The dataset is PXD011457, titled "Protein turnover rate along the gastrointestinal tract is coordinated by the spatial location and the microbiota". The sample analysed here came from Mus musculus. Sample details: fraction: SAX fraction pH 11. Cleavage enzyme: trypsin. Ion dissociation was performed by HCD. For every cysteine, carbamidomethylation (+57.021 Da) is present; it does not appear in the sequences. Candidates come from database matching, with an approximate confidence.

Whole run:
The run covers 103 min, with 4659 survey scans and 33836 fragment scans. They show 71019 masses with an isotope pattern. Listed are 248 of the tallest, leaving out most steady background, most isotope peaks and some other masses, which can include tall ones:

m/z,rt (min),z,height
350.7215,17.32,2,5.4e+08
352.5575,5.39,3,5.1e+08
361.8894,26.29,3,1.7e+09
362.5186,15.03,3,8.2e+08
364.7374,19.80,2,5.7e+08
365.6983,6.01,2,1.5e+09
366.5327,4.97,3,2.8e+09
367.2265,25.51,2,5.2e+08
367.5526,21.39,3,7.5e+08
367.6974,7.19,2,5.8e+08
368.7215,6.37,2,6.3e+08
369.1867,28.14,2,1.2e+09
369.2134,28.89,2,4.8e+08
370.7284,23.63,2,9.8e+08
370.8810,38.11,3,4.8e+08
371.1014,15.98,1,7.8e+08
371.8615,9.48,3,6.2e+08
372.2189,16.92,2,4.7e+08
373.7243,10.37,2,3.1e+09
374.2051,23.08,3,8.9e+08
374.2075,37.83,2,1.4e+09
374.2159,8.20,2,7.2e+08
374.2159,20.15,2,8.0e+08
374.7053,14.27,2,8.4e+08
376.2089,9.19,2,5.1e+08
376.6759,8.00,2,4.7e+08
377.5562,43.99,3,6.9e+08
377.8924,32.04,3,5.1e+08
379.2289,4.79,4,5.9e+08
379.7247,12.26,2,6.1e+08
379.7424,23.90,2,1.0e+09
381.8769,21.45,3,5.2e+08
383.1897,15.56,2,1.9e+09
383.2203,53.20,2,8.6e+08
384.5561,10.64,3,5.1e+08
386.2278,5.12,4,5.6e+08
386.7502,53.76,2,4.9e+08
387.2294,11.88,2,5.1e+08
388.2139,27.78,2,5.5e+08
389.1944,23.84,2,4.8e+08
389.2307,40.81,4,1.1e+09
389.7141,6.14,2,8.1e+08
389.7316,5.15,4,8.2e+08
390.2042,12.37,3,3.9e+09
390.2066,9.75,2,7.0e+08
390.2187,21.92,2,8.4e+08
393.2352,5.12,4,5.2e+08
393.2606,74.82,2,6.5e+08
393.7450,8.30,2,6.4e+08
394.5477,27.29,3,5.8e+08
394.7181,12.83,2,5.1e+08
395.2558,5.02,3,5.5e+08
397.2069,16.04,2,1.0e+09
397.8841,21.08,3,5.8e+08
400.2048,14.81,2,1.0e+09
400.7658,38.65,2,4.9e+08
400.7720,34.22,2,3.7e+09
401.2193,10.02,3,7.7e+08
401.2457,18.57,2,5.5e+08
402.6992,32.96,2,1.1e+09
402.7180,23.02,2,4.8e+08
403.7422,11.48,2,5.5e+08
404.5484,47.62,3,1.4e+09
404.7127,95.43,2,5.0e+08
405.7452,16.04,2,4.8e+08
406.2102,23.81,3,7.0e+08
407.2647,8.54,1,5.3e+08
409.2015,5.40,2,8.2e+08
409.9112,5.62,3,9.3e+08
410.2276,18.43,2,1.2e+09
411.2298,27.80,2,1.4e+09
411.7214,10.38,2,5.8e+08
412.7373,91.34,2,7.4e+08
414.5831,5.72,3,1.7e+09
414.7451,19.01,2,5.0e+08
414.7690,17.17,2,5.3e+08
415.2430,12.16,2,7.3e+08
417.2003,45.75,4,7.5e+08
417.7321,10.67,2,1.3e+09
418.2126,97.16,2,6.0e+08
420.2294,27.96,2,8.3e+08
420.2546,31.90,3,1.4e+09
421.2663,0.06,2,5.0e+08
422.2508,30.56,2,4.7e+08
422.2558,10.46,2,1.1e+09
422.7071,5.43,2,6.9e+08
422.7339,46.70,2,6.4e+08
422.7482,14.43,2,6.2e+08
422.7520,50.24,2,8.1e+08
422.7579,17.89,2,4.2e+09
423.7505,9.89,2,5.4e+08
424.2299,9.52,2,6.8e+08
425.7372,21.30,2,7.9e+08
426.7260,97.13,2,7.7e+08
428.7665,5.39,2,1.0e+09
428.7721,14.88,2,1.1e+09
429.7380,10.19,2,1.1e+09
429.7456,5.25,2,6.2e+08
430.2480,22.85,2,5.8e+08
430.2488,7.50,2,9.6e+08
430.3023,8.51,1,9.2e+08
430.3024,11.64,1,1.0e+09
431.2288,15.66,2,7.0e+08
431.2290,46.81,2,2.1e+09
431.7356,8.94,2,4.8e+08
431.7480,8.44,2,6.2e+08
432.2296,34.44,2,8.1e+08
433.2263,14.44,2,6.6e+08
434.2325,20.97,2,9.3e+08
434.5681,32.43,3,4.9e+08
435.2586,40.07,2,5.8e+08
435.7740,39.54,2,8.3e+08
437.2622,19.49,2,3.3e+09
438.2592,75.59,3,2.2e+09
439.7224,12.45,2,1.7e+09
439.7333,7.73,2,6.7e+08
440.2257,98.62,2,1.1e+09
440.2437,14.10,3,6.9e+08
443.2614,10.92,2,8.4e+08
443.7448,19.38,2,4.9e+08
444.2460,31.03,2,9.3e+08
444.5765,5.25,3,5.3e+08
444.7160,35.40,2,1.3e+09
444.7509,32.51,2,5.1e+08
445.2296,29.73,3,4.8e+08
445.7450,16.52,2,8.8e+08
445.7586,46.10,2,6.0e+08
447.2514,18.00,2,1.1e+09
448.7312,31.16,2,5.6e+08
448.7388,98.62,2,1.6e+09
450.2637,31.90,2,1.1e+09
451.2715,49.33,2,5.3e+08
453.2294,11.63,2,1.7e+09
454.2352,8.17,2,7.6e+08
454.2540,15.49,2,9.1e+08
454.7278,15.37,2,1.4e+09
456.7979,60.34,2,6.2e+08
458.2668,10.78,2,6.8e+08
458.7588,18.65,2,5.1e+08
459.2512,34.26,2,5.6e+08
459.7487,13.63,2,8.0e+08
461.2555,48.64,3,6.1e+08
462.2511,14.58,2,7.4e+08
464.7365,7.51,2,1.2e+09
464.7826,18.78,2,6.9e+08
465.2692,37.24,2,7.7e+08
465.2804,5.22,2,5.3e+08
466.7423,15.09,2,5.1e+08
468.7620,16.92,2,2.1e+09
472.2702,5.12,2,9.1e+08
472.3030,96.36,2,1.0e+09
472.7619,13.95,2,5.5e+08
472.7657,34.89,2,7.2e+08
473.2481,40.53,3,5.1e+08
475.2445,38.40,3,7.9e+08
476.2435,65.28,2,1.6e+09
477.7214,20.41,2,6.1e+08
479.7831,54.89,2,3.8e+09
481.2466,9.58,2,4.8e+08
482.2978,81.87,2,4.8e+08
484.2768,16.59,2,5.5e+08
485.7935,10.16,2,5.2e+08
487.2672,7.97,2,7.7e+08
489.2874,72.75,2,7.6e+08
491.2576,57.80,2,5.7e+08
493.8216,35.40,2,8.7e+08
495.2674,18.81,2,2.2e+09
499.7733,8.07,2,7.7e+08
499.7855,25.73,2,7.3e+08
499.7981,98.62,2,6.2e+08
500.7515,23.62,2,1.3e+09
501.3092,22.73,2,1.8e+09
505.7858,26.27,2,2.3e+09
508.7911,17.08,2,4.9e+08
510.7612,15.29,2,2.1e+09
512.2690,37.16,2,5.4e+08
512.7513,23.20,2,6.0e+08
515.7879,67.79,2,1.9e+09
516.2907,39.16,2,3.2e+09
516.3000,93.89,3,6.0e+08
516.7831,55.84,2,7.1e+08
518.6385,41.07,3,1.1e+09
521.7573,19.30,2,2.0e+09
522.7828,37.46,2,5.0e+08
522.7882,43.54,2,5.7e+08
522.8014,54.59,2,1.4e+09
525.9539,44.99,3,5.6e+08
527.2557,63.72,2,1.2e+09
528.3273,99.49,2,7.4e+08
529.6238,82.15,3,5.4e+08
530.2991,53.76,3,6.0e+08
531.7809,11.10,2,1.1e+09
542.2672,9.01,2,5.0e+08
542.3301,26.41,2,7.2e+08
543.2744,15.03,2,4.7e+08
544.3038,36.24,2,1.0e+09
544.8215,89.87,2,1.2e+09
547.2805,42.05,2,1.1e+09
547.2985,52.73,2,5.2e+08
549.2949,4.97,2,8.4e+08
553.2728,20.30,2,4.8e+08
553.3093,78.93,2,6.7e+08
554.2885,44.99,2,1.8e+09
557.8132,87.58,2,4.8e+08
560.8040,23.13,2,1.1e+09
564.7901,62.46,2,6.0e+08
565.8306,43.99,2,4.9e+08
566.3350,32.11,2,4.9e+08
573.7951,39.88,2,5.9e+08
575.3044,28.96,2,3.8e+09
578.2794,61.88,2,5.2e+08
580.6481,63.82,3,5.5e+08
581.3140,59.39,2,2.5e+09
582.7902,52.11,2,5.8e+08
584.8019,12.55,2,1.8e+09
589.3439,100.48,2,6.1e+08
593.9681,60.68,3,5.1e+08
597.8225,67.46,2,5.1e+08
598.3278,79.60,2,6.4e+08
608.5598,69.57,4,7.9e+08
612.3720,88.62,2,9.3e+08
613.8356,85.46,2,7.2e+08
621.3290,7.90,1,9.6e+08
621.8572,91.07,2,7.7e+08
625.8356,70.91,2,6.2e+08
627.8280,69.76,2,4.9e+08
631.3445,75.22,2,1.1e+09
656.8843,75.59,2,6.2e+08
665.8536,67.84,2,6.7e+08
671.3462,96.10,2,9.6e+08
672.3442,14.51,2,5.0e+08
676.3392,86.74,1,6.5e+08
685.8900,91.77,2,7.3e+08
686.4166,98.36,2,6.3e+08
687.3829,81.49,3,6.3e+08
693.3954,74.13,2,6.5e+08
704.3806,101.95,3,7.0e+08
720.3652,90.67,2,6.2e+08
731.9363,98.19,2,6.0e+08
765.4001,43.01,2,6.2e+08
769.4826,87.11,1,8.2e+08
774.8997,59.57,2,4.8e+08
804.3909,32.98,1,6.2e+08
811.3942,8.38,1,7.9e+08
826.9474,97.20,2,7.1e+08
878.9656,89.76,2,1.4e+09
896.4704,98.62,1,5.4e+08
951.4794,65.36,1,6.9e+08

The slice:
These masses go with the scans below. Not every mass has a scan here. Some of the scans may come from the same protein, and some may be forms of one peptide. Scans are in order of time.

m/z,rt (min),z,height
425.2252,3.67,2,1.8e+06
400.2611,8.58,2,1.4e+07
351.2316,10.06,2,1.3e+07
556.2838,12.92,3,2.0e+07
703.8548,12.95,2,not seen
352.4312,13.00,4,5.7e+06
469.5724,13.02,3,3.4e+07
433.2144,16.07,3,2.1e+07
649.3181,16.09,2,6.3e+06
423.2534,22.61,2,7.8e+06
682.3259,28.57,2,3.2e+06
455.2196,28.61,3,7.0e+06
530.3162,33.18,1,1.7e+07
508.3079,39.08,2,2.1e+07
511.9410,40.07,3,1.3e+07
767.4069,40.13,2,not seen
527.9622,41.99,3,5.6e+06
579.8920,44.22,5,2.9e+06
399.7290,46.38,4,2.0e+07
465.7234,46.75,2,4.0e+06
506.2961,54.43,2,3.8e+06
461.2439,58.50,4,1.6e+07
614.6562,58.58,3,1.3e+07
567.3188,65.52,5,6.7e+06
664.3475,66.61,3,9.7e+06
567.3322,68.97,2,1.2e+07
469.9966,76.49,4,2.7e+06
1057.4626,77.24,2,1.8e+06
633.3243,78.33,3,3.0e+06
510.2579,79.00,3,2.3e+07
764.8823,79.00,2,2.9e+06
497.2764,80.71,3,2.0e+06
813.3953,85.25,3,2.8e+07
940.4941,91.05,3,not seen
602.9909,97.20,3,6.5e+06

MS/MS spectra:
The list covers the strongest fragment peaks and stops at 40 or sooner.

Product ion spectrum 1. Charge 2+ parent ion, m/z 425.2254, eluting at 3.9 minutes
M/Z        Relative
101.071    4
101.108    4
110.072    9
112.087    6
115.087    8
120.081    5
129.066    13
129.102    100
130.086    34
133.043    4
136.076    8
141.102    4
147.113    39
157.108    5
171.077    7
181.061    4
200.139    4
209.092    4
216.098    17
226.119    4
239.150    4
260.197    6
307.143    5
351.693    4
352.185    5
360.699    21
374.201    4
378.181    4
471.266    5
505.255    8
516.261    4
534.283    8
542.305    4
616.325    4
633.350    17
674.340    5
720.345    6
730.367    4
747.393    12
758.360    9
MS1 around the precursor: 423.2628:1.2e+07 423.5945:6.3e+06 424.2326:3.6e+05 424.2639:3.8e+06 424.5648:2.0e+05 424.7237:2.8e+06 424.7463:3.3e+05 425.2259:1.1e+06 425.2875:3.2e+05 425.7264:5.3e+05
Match: TNVRACK isolated at M+1 0.99
Fragment annotation:
101.108 imm. K
112.087 imm. R-NH3
129.102 y1-H2O
130.086 y1-NH3
133.043 imm. C(cam)
147.113 y1
216.098 b2
307.143 y2
374.201 y6 2+
378.181 y3
471.266 b4
534.283 y4
542.305 b5
616.325 y5-NH3
633.350 y5
730.367 y6-NH3
747.393 y6

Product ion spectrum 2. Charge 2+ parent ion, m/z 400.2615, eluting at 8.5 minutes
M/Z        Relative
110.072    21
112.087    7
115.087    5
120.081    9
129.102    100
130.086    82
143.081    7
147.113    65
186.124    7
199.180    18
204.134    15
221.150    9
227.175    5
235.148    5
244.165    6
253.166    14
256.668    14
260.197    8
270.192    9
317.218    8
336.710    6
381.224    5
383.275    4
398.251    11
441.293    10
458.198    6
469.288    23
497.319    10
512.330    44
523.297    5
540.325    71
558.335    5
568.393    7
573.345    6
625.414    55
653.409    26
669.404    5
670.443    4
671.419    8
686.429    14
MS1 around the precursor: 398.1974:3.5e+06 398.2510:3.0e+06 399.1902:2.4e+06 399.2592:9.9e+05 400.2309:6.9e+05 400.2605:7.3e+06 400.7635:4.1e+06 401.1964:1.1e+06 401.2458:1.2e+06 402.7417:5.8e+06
Match: LRQAALK 0.90
Fragment annotation:
112.087 imm. R-NH3
115.087 internal AA-CO
129.102 y1-H2O
130.086 y1-NH3
143.081 internal AA
147.113 y1
235.148 b4 2+
253.166 b2-NH3
260.197 y2
270.192 b2
381.224 b3-NH3
398.251 b3
441.293 a4
469.288 b4
512.330 a5
523.297 b5-NH3
540.325 b5
625.414 a6
653.409 b6
669.404 y6-NH3
686.429 y6

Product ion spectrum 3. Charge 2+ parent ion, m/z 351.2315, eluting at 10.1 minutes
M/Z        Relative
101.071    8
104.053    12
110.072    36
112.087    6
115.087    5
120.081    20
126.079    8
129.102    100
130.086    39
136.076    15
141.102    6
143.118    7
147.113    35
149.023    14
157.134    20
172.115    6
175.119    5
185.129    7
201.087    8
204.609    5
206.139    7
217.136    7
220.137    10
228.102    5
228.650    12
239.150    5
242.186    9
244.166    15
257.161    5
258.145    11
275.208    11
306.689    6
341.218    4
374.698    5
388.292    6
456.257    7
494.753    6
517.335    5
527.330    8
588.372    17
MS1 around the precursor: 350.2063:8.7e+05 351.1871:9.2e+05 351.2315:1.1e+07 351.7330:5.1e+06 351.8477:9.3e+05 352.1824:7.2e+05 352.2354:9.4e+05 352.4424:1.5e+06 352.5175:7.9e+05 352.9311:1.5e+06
Match: unidentified

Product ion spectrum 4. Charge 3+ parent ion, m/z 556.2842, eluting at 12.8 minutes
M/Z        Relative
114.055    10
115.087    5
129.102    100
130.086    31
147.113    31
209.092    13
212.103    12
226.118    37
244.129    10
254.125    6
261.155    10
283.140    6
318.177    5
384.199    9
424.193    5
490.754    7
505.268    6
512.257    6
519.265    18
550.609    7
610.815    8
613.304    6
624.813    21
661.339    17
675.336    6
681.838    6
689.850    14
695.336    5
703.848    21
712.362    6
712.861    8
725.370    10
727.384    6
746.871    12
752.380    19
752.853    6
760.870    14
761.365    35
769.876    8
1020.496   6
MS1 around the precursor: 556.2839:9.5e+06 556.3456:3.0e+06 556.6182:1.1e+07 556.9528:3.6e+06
Match: [Acetyl]-ANRGATRPNGPNTGNK 0.99
Fragment annotation:
114.055 b1
129.102 y1-H2O
130.086 y1-NH3
147.113 y1
212.103 internal PN
244.129 y2-NH3
261.155 y2
318.177 y3
384.199 b3
424.193 b4-NH3
490.754 b9 2+
512.257 b5
519.265 b10 2+
550.609 p-NH3 3+
613.304 b6
624.813 b12 2+
675.336 b13 2+
695.336 b14-NH3 2+
703.848 b14 2+
752.380 b7-NH3
760.870 b15 2+
1020.496 b10-NH3

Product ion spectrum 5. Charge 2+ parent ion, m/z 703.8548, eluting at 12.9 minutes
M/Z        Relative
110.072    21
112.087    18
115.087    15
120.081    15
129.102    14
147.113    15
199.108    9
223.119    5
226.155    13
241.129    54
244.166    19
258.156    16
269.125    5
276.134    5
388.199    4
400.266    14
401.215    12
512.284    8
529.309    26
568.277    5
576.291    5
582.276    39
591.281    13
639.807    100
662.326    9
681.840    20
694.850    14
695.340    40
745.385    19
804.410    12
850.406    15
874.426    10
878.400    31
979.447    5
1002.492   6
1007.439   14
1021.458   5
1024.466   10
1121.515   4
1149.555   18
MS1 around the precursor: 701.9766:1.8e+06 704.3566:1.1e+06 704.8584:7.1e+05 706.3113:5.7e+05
Match: TRFQESEERPK 0.99
Fragment annotation:
112.087 imm. R-NH3
120.081 imm. F
129.102 y1-H2O
147.113 y1
226.155 y2-H2O
241.129 b2-NH3
244.166 y2
258.156 b2
276.134 internal FQ
388.199 b3-NH3
400.266 y3
512.284 y4-NH3
529.309 y4
582.276 b9 2+
662.326 b5
694.850 p-H2O 2+
695.340 p-NH3 2+
745.385 y6
850.406 a7
874.426 y7
878.400 b7
979.447 a8
1002.492 y8
1007.439 b8
1149.555 y9

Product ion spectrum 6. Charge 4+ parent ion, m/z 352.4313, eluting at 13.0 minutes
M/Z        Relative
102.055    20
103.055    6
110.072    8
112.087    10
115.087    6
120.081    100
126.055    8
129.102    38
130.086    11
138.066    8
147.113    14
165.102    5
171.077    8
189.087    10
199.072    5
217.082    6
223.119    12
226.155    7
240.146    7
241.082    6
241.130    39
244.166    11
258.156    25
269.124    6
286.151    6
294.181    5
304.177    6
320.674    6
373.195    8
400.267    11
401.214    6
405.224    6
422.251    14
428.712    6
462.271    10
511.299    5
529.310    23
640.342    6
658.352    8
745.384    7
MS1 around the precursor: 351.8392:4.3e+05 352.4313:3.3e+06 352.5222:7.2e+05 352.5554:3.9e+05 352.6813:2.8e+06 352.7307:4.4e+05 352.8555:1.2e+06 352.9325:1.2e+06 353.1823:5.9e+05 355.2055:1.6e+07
Same neutral mass as scan 5, at another charge and at about the same time. Recurring here: that scan's b2, y1, y2, y3, y4 and y6.
Match: TRFQESEERPK 0.99
Fragment annotation:
102.055 imm. E
112.087 imm. R-NH3
120.081 imm. F
129.102 y1-H2O
130.086 y1-NH3
147.113 y1
189.087 internal ES-CO
199.072 internal ES-H2O
217.082 internal ES
226.155 y2-H2O
240.146 b2-H2O
241.130 b2-NH3
244.166 y2
258.156 b2
286.151 internal ER
304.177 internal RF
320.674 y5-H2O 2+
373.195 y6 2+
400.267 y3
405.224 b3
428.712 y7-H2O 2+
511.299 y4-H2O
529.310 y4
640.342 y5-H2O
658.352 y5
745.384 y6

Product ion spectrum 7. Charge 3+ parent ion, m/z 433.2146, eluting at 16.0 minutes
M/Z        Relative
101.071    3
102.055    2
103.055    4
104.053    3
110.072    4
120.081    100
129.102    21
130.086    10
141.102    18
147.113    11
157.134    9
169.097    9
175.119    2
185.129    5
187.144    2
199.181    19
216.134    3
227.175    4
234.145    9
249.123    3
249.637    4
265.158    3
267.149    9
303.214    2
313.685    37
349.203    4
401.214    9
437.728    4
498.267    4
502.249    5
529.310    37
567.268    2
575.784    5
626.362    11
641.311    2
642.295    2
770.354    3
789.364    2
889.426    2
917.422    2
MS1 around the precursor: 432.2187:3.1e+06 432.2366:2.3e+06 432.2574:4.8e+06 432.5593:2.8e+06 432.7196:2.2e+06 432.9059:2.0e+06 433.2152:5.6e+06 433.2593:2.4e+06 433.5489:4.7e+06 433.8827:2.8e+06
Match: FFENRANGQSK 0.99
Fragment annotation:
101.071 imm. Q
102.055 imm. E
120.081 imm. F
129.102 y1-H2O
130.086 y1-NH3
147.113 y1
216.134 y2-H2O
234.145 y2
267.149 a2
401.214 y4-H2O
437.728 y8 2+
502.249 y9 2+
575.784 y10 2+

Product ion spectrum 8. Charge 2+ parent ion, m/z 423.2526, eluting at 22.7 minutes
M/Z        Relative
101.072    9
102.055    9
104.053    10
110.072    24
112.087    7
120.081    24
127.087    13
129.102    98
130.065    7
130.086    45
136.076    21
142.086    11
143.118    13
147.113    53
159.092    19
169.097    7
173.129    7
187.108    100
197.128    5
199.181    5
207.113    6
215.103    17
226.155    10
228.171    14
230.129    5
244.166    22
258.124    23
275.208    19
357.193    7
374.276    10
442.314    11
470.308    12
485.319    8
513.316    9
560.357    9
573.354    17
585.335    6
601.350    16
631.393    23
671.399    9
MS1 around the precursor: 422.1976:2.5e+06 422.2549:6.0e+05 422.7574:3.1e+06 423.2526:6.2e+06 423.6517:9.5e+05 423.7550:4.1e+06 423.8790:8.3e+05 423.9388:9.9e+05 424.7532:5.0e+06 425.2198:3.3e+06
Match: VSRGLWK 0.95
Fragment annotation:
112.087 imm. R-NH3
129.102 y1-H2O
130.086 y1-NH3
147.113 y1
159.092 imm. W
169.097 b2-H2O
187.108 b2
357.193 internal GLW
485.319 a5
513.316 b5

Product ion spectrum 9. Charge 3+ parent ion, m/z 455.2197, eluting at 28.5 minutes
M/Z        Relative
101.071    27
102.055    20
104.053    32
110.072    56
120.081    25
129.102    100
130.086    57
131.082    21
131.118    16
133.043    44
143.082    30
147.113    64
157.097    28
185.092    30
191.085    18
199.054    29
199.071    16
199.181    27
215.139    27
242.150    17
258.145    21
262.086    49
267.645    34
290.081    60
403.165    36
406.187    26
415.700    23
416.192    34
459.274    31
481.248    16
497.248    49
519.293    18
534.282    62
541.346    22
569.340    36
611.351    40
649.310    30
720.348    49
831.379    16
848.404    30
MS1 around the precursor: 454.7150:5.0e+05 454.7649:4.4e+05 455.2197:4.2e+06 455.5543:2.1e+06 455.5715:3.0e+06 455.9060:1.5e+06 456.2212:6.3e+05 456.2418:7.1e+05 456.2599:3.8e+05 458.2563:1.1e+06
Match: CEILQADARCK 0.99
Fragment annotation:
101.071 imm. Q
102.055 imm. E
129.102 y1-H2O
130.086 y1-NH3
133.043 a1
147.113 y1
242.150 internal LQ
262.086 a2
267.645 y4 2+
290.081 b2
403.165 b3
415.700 y7-H2O 2+
416.192 y7-NH3 2+
481.248 y8 2+
534.282 y4
649.310 y5
720.348 y6
831.379 y7-NH3
848.404 y7

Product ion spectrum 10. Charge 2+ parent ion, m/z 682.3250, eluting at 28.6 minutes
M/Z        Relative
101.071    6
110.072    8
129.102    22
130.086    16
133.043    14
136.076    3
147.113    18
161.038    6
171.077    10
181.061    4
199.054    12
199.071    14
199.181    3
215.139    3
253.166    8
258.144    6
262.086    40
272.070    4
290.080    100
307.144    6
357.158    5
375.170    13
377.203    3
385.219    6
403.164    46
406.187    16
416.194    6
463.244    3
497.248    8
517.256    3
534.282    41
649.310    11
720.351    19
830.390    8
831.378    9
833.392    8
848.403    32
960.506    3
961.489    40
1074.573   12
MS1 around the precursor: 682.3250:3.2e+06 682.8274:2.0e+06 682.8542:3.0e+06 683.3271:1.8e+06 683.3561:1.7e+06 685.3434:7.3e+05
Same neutral mass as scan 9, in a different charge state and at about the same time. Shared peaks include that scan's b2, b3, y1, y4, y5, y6 and y7.
Match: CEILQADARCK 0.99
Fragment annotation:
101.071 imm. Q
129.102 y1-H2O
130.086 y1-NH3
133.043 a1
147.113 y1
262.086 a2
272.070 b2-H2O
290.080 b2
307.144 y2
375.170 a3
403.164 b3
416.194 y7-NH3 2+
463.244 y3
517.256 y4-NH3
534.282 y4
649.310 y5
720.351 y6
830.390 y7-H2O
831.378 y7-NH3
848.403 y7
961.489 y8
1074.573 y9

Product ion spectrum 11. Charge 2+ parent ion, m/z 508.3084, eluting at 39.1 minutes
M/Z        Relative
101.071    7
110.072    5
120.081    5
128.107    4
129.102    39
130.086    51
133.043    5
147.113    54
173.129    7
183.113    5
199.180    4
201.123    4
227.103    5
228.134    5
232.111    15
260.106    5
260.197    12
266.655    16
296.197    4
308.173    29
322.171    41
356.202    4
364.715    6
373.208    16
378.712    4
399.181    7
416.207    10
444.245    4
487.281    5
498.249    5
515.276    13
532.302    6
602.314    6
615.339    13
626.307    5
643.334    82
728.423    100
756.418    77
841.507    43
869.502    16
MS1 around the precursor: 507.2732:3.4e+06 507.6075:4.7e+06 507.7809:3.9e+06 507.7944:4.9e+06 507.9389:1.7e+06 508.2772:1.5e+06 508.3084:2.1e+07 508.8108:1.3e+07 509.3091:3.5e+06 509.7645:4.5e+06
Match: CVRVQLIK 0.99
Fragment annotation:
101.071 imm. Q
129.102 y1-H2O
130.086 y1-NH3
133.043 a1
147.113 y1
228.134 internal VQ
232.111 a2
260.106 b2
260.197 y2
322.171 b5 2+
378.712 b6 2+
399.181 b3-NH3
416.207 b3
487.281 a4
498.249 b4-NH3
515.276 b4
615.339 a5
626.307 b5-NH3
643.334 b5
728.423 a6
756.418 b6
841.507 a7
869.502 b7

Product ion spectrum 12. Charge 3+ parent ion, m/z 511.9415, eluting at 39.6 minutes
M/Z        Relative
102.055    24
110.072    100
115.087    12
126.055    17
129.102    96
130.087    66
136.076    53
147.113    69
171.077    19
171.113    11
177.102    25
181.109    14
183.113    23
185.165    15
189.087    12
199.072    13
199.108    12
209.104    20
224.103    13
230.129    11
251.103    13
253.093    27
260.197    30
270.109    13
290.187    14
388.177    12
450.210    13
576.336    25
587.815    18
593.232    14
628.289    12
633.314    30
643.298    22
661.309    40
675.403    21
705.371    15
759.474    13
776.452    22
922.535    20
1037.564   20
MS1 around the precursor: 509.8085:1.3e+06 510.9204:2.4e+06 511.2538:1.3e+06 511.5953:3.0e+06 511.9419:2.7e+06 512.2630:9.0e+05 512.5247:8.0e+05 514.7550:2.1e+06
Match: ACRVSSPTVNTTLK 0.99
Fragment annotation:
129.102 y1-H2O
130.087 y1-NH3
147.113 y1
260.197 y2
388.177 b3
576.336 y5
633.314 a6
643.298 b6-H2O
661.309 b6
675.403 y6
776.452 y7

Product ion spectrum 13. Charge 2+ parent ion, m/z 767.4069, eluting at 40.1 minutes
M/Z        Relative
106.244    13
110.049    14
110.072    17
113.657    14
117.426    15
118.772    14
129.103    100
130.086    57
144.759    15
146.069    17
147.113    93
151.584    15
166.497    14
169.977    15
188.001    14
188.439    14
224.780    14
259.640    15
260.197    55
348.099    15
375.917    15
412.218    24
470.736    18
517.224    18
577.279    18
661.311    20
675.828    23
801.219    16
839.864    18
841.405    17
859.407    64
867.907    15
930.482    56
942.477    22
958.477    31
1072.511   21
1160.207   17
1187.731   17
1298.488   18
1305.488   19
The same neutral mass as scan 12, at another charge and at about the same time. Shared peaks include that scan's b6, y1 and y2.
Match: ACRVSSPTVNTTLK 0.90
Fragment annotation:
129.103 y1-H2O
130.086 y1-NH3
147.113 y1
260.197 y2
412.218 internal PTVN
470.736 b9-H2O 2+
661.311 b6
841.405 b8-H2O
859.407 b8
930.482 a9
958.477 b9
1072.511 b10

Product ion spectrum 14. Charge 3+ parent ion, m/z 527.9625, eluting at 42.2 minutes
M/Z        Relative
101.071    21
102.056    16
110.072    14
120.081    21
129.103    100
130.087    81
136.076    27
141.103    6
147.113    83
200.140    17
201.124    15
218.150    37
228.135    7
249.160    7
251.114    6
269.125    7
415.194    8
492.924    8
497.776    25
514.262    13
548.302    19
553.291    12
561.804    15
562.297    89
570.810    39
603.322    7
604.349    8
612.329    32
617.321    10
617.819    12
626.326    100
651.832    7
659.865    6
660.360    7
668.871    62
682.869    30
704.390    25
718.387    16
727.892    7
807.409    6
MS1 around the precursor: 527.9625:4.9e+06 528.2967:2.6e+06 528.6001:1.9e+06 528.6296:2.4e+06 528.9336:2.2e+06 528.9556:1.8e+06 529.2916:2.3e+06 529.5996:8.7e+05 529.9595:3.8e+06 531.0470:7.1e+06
Match: EREVPRGLGEQLAK 0.99
Fragment annotation:
101.071 imm. Q
102.056 a1
129.103 y1-H2O
130.087 y1-NH3
147.113 y1
200.140 y2-H2O
201.124 y2-NH3
218.150 y2
228.135 internal GLG
269.125 b2-NH3
415.194 b3
497.776 b9 2+
514.262 b4
553.291 b10-H2O 2+
562.297 b10 2+
617.321 b11-H2O 2+
617.819 b11-NH3 2+
626.326 b11 2+
682.869 b12 2+
718.387 b13 2+
807.409 b7-NH3

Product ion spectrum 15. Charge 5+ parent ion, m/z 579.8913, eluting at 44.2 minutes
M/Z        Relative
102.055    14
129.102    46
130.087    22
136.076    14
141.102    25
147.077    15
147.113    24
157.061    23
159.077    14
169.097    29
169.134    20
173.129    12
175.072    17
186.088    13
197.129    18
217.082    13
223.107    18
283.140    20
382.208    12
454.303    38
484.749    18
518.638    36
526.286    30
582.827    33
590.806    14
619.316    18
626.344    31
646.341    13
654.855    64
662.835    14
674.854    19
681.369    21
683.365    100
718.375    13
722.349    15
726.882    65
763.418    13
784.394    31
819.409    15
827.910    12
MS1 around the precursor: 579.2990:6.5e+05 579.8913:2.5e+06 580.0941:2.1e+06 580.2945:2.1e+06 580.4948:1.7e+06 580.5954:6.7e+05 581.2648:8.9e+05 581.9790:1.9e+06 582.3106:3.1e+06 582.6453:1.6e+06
Match: not identified

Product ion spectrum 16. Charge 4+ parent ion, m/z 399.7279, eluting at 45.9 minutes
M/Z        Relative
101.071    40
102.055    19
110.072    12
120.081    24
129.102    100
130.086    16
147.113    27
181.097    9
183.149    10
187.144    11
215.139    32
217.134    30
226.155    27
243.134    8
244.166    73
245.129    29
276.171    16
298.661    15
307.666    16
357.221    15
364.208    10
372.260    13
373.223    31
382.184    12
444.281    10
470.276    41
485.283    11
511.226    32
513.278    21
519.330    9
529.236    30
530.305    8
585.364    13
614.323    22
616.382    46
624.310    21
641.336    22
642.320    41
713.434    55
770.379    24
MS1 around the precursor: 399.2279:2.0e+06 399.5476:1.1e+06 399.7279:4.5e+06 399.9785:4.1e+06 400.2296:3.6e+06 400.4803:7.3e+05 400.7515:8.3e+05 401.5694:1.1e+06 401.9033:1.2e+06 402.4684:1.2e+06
Match: LENREIQPPFKPK 0.99
Fragment annotation:
101.071 imm. Q
102.055 imm. E
120.081 imm. F
129.102 y1-H2O
130.086 y1-NH3
147.113 y1
215.139 a2
217.134 internal PF-CO
226.155 y2-H2O
243.134 b2
244.166 y2
245.129 internal PF
276.171 internal FK
357.221 y6 2+
372.260 y3
373.223 internal PFK
470.276 internal PPFK
485.283 a4
513.278 b4
519.330 y4
529.236 internal ENRE
614.323 a5
616.382 y5
624.310 b5-H2O
642.320 b5
713.434 y6

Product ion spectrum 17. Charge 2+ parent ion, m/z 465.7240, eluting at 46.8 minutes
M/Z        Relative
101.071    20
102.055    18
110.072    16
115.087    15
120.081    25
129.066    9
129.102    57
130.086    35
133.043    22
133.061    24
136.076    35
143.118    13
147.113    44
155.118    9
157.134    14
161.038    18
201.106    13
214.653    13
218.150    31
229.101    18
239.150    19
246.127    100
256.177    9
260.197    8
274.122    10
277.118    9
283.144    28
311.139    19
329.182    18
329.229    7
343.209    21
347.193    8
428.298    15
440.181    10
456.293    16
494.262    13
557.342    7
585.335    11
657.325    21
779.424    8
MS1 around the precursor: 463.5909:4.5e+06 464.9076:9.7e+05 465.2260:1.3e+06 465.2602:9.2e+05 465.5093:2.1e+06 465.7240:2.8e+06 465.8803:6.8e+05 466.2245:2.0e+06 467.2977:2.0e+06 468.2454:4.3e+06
Match: CIYFEAK 0.99
Fragment annotation:
102.055 imm. E
120.081 imm. F
129.102 y1-H2O
130.086 y1-NH3
133.043 a1
136.076 imm. Y
147.113 y1
218.150 y2
246.127 a2
274.122 b2
277.118 internal FE
283.144 internal YF-CO
311.139 internal YF
329.182 y3-H2O
347.193 y3
440.181 internal YFE
494.262 y4
657.325 y5

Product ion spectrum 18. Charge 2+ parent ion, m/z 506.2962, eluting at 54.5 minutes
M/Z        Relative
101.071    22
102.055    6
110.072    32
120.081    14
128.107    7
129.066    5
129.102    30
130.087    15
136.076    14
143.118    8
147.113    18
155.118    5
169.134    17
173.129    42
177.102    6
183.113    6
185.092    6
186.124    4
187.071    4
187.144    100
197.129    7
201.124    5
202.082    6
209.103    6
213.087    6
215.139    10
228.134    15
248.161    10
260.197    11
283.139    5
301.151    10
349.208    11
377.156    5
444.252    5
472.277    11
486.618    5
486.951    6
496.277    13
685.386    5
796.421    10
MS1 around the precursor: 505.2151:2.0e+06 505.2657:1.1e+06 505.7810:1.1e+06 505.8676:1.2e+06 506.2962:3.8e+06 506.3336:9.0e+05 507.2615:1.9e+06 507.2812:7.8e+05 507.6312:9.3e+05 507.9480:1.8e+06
Match: INVVNPDLK 0.90
Fragment annotation:
129.102 y1-H2O
130.087 y1-NH3
147.113 y1
228.134 b2
260.197 y2
472.277 y4
685.386 y6

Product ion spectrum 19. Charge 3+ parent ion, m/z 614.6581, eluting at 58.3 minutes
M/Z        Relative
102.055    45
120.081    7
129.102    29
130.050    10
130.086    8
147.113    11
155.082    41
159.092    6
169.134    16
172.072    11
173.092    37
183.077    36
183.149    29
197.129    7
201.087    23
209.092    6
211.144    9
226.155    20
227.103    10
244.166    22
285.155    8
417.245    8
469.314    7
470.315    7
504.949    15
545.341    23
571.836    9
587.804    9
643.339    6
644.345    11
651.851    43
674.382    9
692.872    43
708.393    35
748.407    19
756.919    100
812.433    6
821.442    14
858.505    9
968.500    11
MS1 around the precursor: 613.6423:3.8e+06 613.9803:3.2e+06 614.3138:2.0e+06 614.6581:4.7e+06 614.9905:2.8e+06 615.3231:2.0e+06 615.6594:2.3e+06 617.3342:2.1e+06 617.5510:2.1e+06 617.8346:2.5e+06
Match: EAEPLCQRALEIREK 0.99
Fragment annotation:
102.055 a1
129.102 y1-H2O
130.086 y1-NH3
147.113 y1
173.092 a2
183.077 b2-H2O
183.149 internal PL-CO
201.087 b2
209.092 internal EP-H2O
211.144 internal PL
227.103 internal EP
504.949 y12 3+
545.341 y4
571.836 y9 2+
643.339 y10-NH3 2+
651.851 y10 2+
674.382 y5
708.393 y11 2+
748.407 y12-NH3 2+
756.919 y12 2+
812.433 y13-H2O 2+
821.442 y13 2+
858.505 y7

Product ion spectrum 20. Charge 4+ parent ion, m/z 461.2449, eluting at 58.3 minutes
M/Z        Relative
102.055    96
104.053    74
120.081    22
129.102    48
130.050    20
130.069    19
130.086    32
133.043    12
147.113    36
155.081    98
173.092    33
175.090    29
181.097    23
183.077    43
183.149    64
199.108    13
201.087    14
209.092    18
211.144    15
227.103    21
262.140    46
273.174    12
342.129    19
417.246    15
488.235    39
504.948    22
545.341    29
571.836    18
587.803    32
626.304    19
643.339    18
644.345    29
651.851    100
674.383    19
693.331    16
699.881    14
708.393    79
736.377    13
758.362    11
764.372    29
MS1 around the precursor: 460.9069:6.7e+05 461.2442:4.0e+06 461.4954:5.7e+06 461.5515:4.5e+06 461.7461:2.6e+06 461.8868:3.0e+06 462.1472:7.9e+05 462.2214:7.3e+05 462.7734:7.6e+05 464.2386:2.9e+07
The same neutral mass as scan 19, in a different charge state and at about the same time. Recurring here: that scan's b2, y1, y4, y5, y9 2+, y10 2+, y11 2+ and y12 3+.
Match: EAEPLCQRALEIREK 0.99
Fragment annotation:
102.055 a1
129.102 y1-H2O
130.069 y2-NH3 2+
130.086 y1-NH3
133.043 imm. C(cam)
147.113 y1
173.092 a2
183.077 b2-H2O
183.149 internal PL-CO
199.108 internal EP-CO
201.087 b2
209.092 internal EP-H2O
211.144 internal PL
227.103 internal EP
273.174 y4 2+
504.948 y12 3+
545.341 y4
571.836 y9 2+
643.339 y10-NH3 2+
651.851 y10 2+
674.383 y5
699.881 y11-NH3 2+
708.393 y11 2+

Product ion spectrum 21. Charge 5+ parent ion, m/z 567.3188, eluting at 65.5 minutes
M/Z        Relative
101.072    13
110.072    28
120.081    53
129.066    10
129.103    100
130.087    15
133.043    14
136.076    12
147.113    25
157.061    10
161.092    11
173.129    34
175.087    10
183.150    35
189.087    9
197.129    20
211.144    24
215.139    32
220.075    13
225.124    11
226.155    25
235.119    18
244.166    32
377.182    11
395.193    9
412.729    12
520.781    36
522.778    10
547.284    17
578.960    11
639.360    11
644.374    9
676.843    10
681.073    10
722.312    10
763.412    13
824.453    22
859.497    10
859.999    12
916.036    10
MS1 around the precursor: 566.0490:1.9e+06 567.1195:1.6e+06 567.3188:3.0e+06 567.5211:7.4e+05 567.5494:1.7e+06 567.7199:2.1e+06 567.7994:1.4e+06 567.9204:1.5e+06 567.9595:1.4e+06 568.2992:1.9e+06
Match: ELTSICSPIISKPKPKVEPPKEEPK isolated at M+1 0.90
Fragment annotation:
129.103 y1-H2O
130.087 y1-NH3
133.043 imm. C(cam)
147.113 y1
215.139 a2
225.124 b2-H2O
226.155 y2-H2O
244.166 y2
412.729 y7 2+
639.360 y11 2+
681.073 y18 3+
824.453 y7
859.497 y15 2+
859.999 y15 2+ isotope
916.036 y16 2+

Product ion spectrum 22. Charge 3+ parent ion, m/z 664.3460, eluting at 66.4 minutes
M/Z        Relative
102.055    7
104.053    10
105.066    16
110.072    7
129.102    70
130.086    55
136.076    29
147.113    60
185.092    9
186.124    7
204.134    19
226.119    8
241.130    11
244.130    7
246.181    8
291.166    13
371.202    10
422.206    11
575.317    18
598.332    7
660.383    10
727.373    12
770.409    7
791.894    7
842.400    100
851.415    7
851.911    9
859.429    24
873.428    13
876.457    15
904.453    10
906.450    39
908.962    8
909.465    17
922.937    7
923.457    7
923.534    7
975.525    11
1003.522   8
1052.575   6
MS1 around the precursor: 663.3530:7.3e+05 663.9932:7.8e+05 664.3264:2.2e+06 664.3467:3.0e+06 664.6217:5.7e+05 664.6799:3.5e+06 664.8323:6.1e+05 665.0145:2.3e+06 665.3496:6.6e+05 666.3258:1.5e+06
Match: [Acetyl]-ATRLNEDPEGSRITYVK 0.99
Fragment annotation:
102.055 imm. E
129.102 y1-H2O
130.086 y1-NH3
136.076 imm. Y
147.113 y1
246.181 y2
371.202 b3
575.317 y10 2+
598.332 b5
727.373 b6
791.894 b14 2+
842.400 b7
873.428 b15 2+
923.534 y8
1052.575 y9

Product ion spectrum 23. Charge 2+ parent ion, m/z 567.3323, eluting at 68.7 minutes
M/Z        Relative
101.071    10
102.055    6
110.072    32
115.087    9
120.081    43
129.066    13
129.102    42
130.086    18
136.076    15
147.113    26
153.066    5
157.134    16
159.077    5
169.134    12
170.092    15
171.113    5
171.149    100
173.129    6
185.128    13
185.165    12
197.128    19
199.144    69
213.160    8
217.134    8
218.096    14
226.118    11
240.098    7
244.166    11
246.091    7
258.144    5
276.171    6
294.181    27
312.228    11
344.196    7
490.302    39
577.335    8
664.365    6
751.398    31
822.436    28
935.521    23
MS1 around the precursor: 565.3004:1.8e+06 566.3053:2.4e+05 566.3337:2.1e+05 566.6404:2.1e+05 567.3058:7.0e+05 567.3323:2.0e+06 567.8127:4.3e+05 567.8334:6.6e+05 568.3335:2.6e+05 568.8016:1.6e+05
Match: VVLASSSPVFK 0.99
Fragment annotation:
120.081 imm. F
129.102 y1-H2O
130.086 y1-NH3
147.113 y1
157.134 internal LA-CO
159.077 internal AS
169.134 internal PV-CO
171.149 a2
185.128 internal LA
185.165 internal VL-CO
197.128 internal PV
199.144 b2
213.160 internal VL
276.171 y2-H2O
294.181 y2
312.228 b3
344.196 internal PVF
490.302 y4
577.335 y5
664.365 y6
751.398 y7
822.436 y8
935.521 y9

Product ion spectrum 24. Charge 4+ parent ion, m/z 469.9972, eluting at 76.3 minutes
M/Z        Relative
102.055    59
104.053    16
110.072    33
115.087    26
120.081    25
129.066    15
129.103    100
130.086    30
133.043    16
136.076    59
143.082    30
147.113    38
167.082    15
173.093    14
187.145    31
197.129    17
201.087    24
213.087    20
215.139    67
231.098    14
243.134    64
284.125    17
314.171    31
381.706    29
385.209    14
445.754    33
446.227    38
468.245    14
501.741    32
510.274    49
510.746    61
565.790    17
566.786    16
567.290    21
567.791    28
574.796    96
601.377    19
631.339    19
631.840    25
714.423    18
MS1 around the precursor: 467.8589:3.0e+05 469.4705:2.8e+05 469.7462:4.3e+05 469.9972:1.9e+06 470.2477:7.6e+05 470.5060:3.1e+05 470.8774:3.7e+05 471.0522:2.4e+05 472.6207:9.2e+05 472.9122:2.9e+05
Match: LEAAETLEECALRSRK isolated at M+1 0.99
Fragment annotation:
102.055 imm. E
129.103 y1-H2O
130.086 y1-NH3
133.043 imm. C(cam)
147.113 y1
215.139 a2
243.134 b2
314.171 b3
385.209 b4
445.754 y7 2+
510.274 y8 2+
565.790 y9-H2O 2+
574.796 y9 2+
631.339 y10 2+
631.840 y10 2+ isotope

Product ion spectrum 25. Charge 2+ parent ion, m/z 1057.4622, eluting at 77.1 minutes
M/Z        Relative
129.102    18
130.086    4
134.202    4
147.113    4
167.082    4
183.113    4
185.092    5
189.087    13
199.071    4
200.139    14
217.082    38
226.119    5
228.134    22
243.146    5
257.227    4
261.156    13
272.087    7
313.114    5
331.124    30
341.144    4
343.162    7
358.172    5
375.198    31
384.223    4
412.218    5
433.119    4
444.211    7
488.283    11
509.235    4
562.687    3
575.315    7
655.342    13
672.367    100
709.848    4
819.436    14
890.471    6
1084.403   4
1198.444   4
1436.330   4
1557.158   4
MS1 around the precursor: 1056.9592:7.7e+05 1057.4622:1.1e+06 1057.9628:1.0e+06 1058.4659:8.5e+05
Match: no peptide assigned

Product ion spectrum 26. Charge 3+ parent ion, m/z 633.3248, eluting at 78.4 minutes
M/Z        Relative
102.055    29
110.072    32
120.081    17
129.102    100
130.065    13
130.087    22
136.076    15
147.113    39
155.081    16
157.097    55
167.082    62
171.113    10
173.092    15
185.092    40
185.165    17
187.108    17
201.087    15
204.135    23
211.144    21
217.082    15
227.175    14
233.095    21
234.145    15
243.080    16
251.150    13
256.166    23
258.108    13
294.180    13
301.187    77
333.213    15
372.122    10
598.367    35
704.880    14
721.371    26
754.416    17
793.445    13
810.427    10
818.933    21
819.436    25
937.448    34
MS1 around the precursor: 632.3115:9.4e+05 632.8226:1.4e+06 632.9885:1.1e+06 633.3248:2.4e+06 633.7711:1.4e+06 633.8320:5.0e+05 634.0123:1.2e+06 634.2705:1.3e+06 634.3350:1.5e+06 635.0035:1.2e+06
Match: EMEVYRVTESLQREK isolated at M+1 0.90
Fragment annotation:
102.055 a1
129.102 y1-H2O
130.087 y1-NH3
136.076 imm. Y
147.113 y1
233.095 a2
243.080 b2-H2O
372.122 b3-H2O
704.880 y11 2+
754.416 y12 2+
810.427 y13-NH3 2+
818.933 y13 2+
819.436 y13 2+ isotope

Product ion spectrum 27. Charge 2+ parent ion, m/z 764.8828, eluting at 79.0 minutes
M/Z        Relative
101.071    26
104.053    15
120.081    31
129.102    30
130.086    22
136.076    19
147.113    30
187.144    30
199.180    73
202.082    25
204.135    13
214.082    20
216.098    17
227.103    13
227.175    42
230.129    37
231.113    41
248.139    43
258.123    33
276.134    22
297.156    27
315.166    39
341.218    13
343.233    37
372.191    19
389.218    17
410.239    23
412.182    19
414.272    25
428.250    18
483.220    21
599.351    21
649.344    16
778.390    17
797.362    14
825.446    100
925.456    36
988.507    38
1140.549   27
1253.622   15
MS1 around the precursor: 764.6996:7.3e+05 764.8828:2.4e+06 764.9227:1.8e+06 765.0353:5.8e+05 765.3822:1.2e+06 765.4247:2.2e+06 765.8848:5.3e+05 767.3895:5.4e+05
Match: QFLSQFEMQSRK 0.99
Fragment annotation:
101.071 a1
104.053 imm. M
120.081 imm. F
129.102 y1-H2O
130.086 y1-NH3
147.113 y1
248.139 a2
258.123 b2-H2O
276.134 b2
372.191 b3-NH3
389.218 b3
649.344 y5
778.390 y6
925.456 y7
1140.549 y9
1253.622 y10
Likely interfering peptide: LINSLYPEGQAPVK (2+), giving b2 227.175, b3 341.218, y3 343.233, y4 414.272, b4 428.250, y6 599.351, y8 825.446, y9 988.507

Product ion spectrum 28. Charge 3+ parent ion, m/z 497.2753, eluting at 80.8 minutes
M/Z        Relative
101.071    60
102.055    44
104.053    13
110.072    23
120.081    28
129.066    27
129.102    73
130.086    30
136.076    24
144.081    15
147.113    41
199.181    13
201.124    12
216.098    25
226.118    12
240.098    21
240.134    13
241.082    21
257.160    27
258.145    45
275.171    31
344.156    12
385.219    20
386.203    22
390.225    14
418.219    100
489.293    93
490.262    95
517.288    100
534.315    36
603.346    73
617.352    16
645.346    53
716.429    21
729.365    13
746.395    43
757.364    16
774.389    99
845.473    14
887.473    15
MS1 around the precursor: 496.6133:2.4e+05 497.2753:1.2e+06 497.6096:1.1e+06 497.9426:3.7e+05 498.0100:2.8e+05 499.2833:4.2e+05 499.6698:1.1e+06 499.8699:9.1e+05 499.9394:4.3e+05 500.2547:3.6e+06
Match: RFGGVQELLSQQK 0.99
Fragment annotation:
101.071 imm. Q
102.055 imm. E
120.081 imm. F
129.102 y1-H2O
130.086 y1-NH3
144.081 b2-NH3 2+
147.113 y1
201.124 internal LS
216.098 internal SQ
257.160 y2-H2O
258.145 y2-NH3
275.171 y2
344.156 internal SQQ
385.219 y3-H2O
386.203 y3-NH3
390.225 a4
418.219 b4
489.293 a5
490.262 y4
517.288 b5
603.346 y5
617.352 a6
645.346 b6
716.429 y6
746.395 a7
757.364 b7-NH3
774.389 b7
845.473 y7
887.473 b8

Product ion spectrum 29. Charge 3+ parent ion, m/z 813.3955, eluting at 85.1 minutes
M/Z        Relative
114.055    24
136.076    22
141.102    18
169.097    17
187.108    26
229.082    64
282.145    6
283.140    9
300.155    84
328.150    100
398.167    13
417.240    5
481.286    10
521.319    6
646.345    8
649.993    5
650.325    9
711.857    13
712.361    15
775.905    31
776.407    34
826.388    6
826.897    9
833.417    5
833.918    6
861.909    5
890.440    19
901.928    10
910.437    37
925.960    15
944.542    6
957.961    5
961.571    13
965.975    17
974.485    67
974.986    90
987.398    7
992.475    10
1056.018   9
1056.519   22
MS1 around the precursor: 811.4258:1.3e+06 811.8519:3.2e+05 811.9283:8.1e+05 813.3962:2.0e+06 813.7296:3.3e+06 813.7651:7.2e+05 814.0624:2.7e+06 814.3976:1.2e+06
Match: [Acetyl]-ADVYPANDSTASQDVANRFARK 0.99
Fragment annotation:
114.055 b1
136.076 imm. Y
141.102 internal PA-CO
169.097 internal PA
229.082 b2
283.140 internal PAN
300.155 a3
328.150 b3
398.167 internal PAND
481.286 y8 2+
521.319 y4
646.345 y11 2+
775.905 y14 2+
776.407 y14 2+ isotope
833.417 y15 2+
833.918 y15 2+ isotope
890.440 y16 2+
925.960 y17 2+
944.542 y8-NH3
961.571 y8
965.975 y18-NH3 2+
974.485 y18 2+
974.986 y18 2+ isotope
1056.018 y19 2+
1056.519 y19 2+ isotope

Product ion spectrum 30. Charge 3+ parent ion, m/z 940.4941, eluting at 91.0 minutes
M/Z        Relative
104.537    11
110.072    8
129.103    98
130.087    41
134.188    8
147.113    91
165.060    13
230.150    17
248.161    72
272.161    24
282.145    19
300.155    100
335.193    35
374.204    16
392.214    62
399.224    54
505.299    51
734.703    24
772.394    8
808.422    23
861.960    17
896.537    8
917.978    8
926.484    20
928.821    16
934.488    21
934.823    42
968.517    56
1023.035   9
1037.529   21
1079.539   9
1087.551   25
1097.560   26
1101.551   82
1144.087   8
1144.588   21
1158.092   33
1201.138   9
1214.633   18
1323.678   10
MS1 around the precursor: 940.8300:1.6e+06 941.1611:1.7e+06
Match: [Acetyl]-SGLVLGQRDEPAGHRLSQEEILGSTK 0.90
Fragment annotation:
110.072 imm. H
129.103 y1-H2O
130.087 y1-NH3
147.113 y1
230.150 y2-H2O
248.161 y2
272.161 a3
282.145 b3-H2O
300.155 b3
335.193 y3
374.204 y4-H2O
392.214 y4
399.224 b4
505.299 y5
808.422 b15 2+
861.960 y16 2+
926.484 y17 2+
934.488 p-H2O 3+
934.823 p-NH3 3+
968.517 b9
1079.539 b10-H2O
1097.560 b10
1101.551 b20 2+
1158.092 b21 2+
1214.633 b22 2+

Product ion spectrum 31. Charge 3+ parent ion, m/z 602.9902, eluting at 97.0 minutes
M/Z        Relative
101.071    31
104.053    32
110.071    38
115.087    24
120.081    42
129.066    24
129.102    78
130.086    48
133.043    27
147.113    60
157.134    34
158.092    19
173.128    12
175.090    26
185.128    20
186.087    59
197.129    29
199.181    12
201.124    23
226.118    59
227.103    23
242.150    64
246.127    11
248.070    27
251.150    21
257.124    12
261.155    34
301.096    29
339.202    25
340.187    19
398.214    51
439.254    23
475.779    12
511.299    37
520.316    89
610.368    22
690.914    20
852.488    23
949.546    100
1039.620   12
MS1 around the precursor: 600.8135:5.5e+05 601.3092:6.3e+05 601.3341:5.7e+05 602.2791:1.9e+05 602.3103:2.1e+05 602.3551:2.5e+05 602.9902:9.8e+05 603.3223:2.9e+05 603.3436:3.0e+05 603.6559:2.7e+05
Match: GALANASCLPELVLHNK 0.99
Fragment annotation:
101.071 a2
110.071 imm. H
129.066 b2
129.102 y1-H2O
130.086 y1-NH3
133.043 imm. C(cam)
147.113 y1
242.150 b3
257.124 internal ANA
261.155 y2
340.187 internal LPE
398.214 y3
439.254 internal PELV
511.299 y4
610.368 y5
852.488 y7
949.546 y8

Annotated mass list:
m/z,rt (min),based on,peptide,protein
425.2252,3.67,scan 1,TNVRACK isolated at M+1,Xpo1
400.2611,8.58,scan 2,LRQAALK,Colgalt1
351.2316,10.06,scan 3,unassigned,-
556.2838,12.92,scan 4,[Acetyl]-ANRGATRPNGPNTGNK,Rab5a
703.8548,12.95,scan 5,TRFQESEERPK,Hspa4
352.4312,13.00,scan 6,TRFQESEERPK,Hspa4
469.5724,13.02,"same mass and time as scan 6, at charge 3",TRFQESEERPK,Hspa4
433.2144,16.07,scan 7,FFENRANGQSK,Cpsf6
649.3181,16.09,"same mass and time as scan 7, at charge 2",FFENRANGQSK,Cpsf6
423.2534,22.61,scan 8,VSRGLWK,Pdhb
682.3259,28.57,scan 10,CEILQADARCK,Keap1
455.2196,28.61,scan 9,CEILQADARCK,Keap1
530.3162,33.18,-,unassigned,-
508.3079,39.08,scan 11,CVRVQLIK,Rps23
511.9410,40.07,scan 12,ACRVSSPTVNTTLK,Klc4
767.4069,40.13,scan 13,ACRVSSPTVNTTLK,Klc4
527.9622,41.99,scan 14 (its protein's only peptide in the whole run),EREVPRGLGEQLAK,Cracr2a (rests on one peptide)
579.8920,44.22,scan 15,unassigned,-
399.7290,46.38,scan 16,LENREIQPPFKPK,Prkca
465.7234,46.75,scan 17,CIYFEAK,Brix1
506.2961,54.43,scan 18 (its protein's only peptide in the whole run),INVVNPDLK,Hspbap1 (rests on one peptide)
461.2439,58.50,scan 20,EAEPLCQRALEIREK,Klc4 (or a close relative)
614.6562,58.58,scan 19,EAEPLCQRALEIREK,Klc4 (or a close relative)
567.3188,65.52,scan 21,ELTSICSPIISKPKPKVEPPKEEPK isolated at M+1,Hspa4
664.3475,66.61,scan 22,[Acetyl]-ATRLNEDPEGSRITYVK,Oard1
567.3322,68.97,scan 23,VVLASSSPVFK,Keap1
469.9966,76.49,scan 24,LEAAETLEECALRSRK isolated at M+1,Klc4
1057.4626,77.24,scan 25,unassigned,-
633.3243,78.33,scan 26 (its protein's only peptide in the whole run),EMEVYRVTESLQREK isolated at M+1,Cracr2a (rests on one peptide)
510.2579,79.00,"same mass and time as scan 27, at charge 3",QFLSQFEMQSRK,Cpsf6
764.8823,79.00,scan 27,QFLSQFEMQSRK,Cpsf6
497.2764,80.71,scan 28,RFGGVQELLSQQK,Oard1
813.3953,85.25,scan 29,[Acetyl]-ADVYPANDSTASQDVANRFARK,Prkca
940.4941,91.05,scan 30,[Acetyl]-SGLVLGQRDEPAGHRLSQEEILGSTK,Klc4
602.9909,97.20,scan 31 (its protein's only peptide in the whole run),GALANASCLPELVLHNK,Nedd9 (rests on one peptide)

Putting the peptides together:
- Scans 5, 6 and 21: 2 peptides of Heat shock 70 kDa protein 4 (Hspa4, Q61316). These scans cover residues 688-698 and 775-799 of its 841 residues.
- Scans 7 and 27: 2 peptides of Cleavage and polyadenylation specificity factor subunit 6 (Cpsf6, Q6NVF9). These scans cover residues 114-124 and 162-173 of its 551 residues.
- Scans 9, 10 and 23: 2 peptides of Kelch-like ECH-associated protein 1 (Keap1, Q9Z2X8). These scans cover residues 98-108 and 288-298 of its 624 residues.
- Scans 12, 13, 19, 20, 24 and 30: 4 peptides of Kinesin light chain 4 (Klc4, Q9DBS5). These scans cover residues 2-27, 313-327, 455-468 and 480-495 of its 619 residues. 1 of the peptides could also come from a close relative.
- Scans 14 and 26: 2 peptides of EF-hand calcium-binding domain-containing protein 4B (Cracr2a, Q3UP38). These scans cover residues 342-356 and 660-673 of its 726 residues.
- Scans 16 and 29: 2 peptides of Protein kinase C alpha type (Prkca, P20444). These scans cover residues 2-23 and 605-617 of its 672 residues.
- Scans 22 and 28: 2 peptides of ADP-ribose glycohydrolase OARD1 (Oard1, Q8R5F3). These scans cover residues 2-18 and 51-63 of its 152 residues.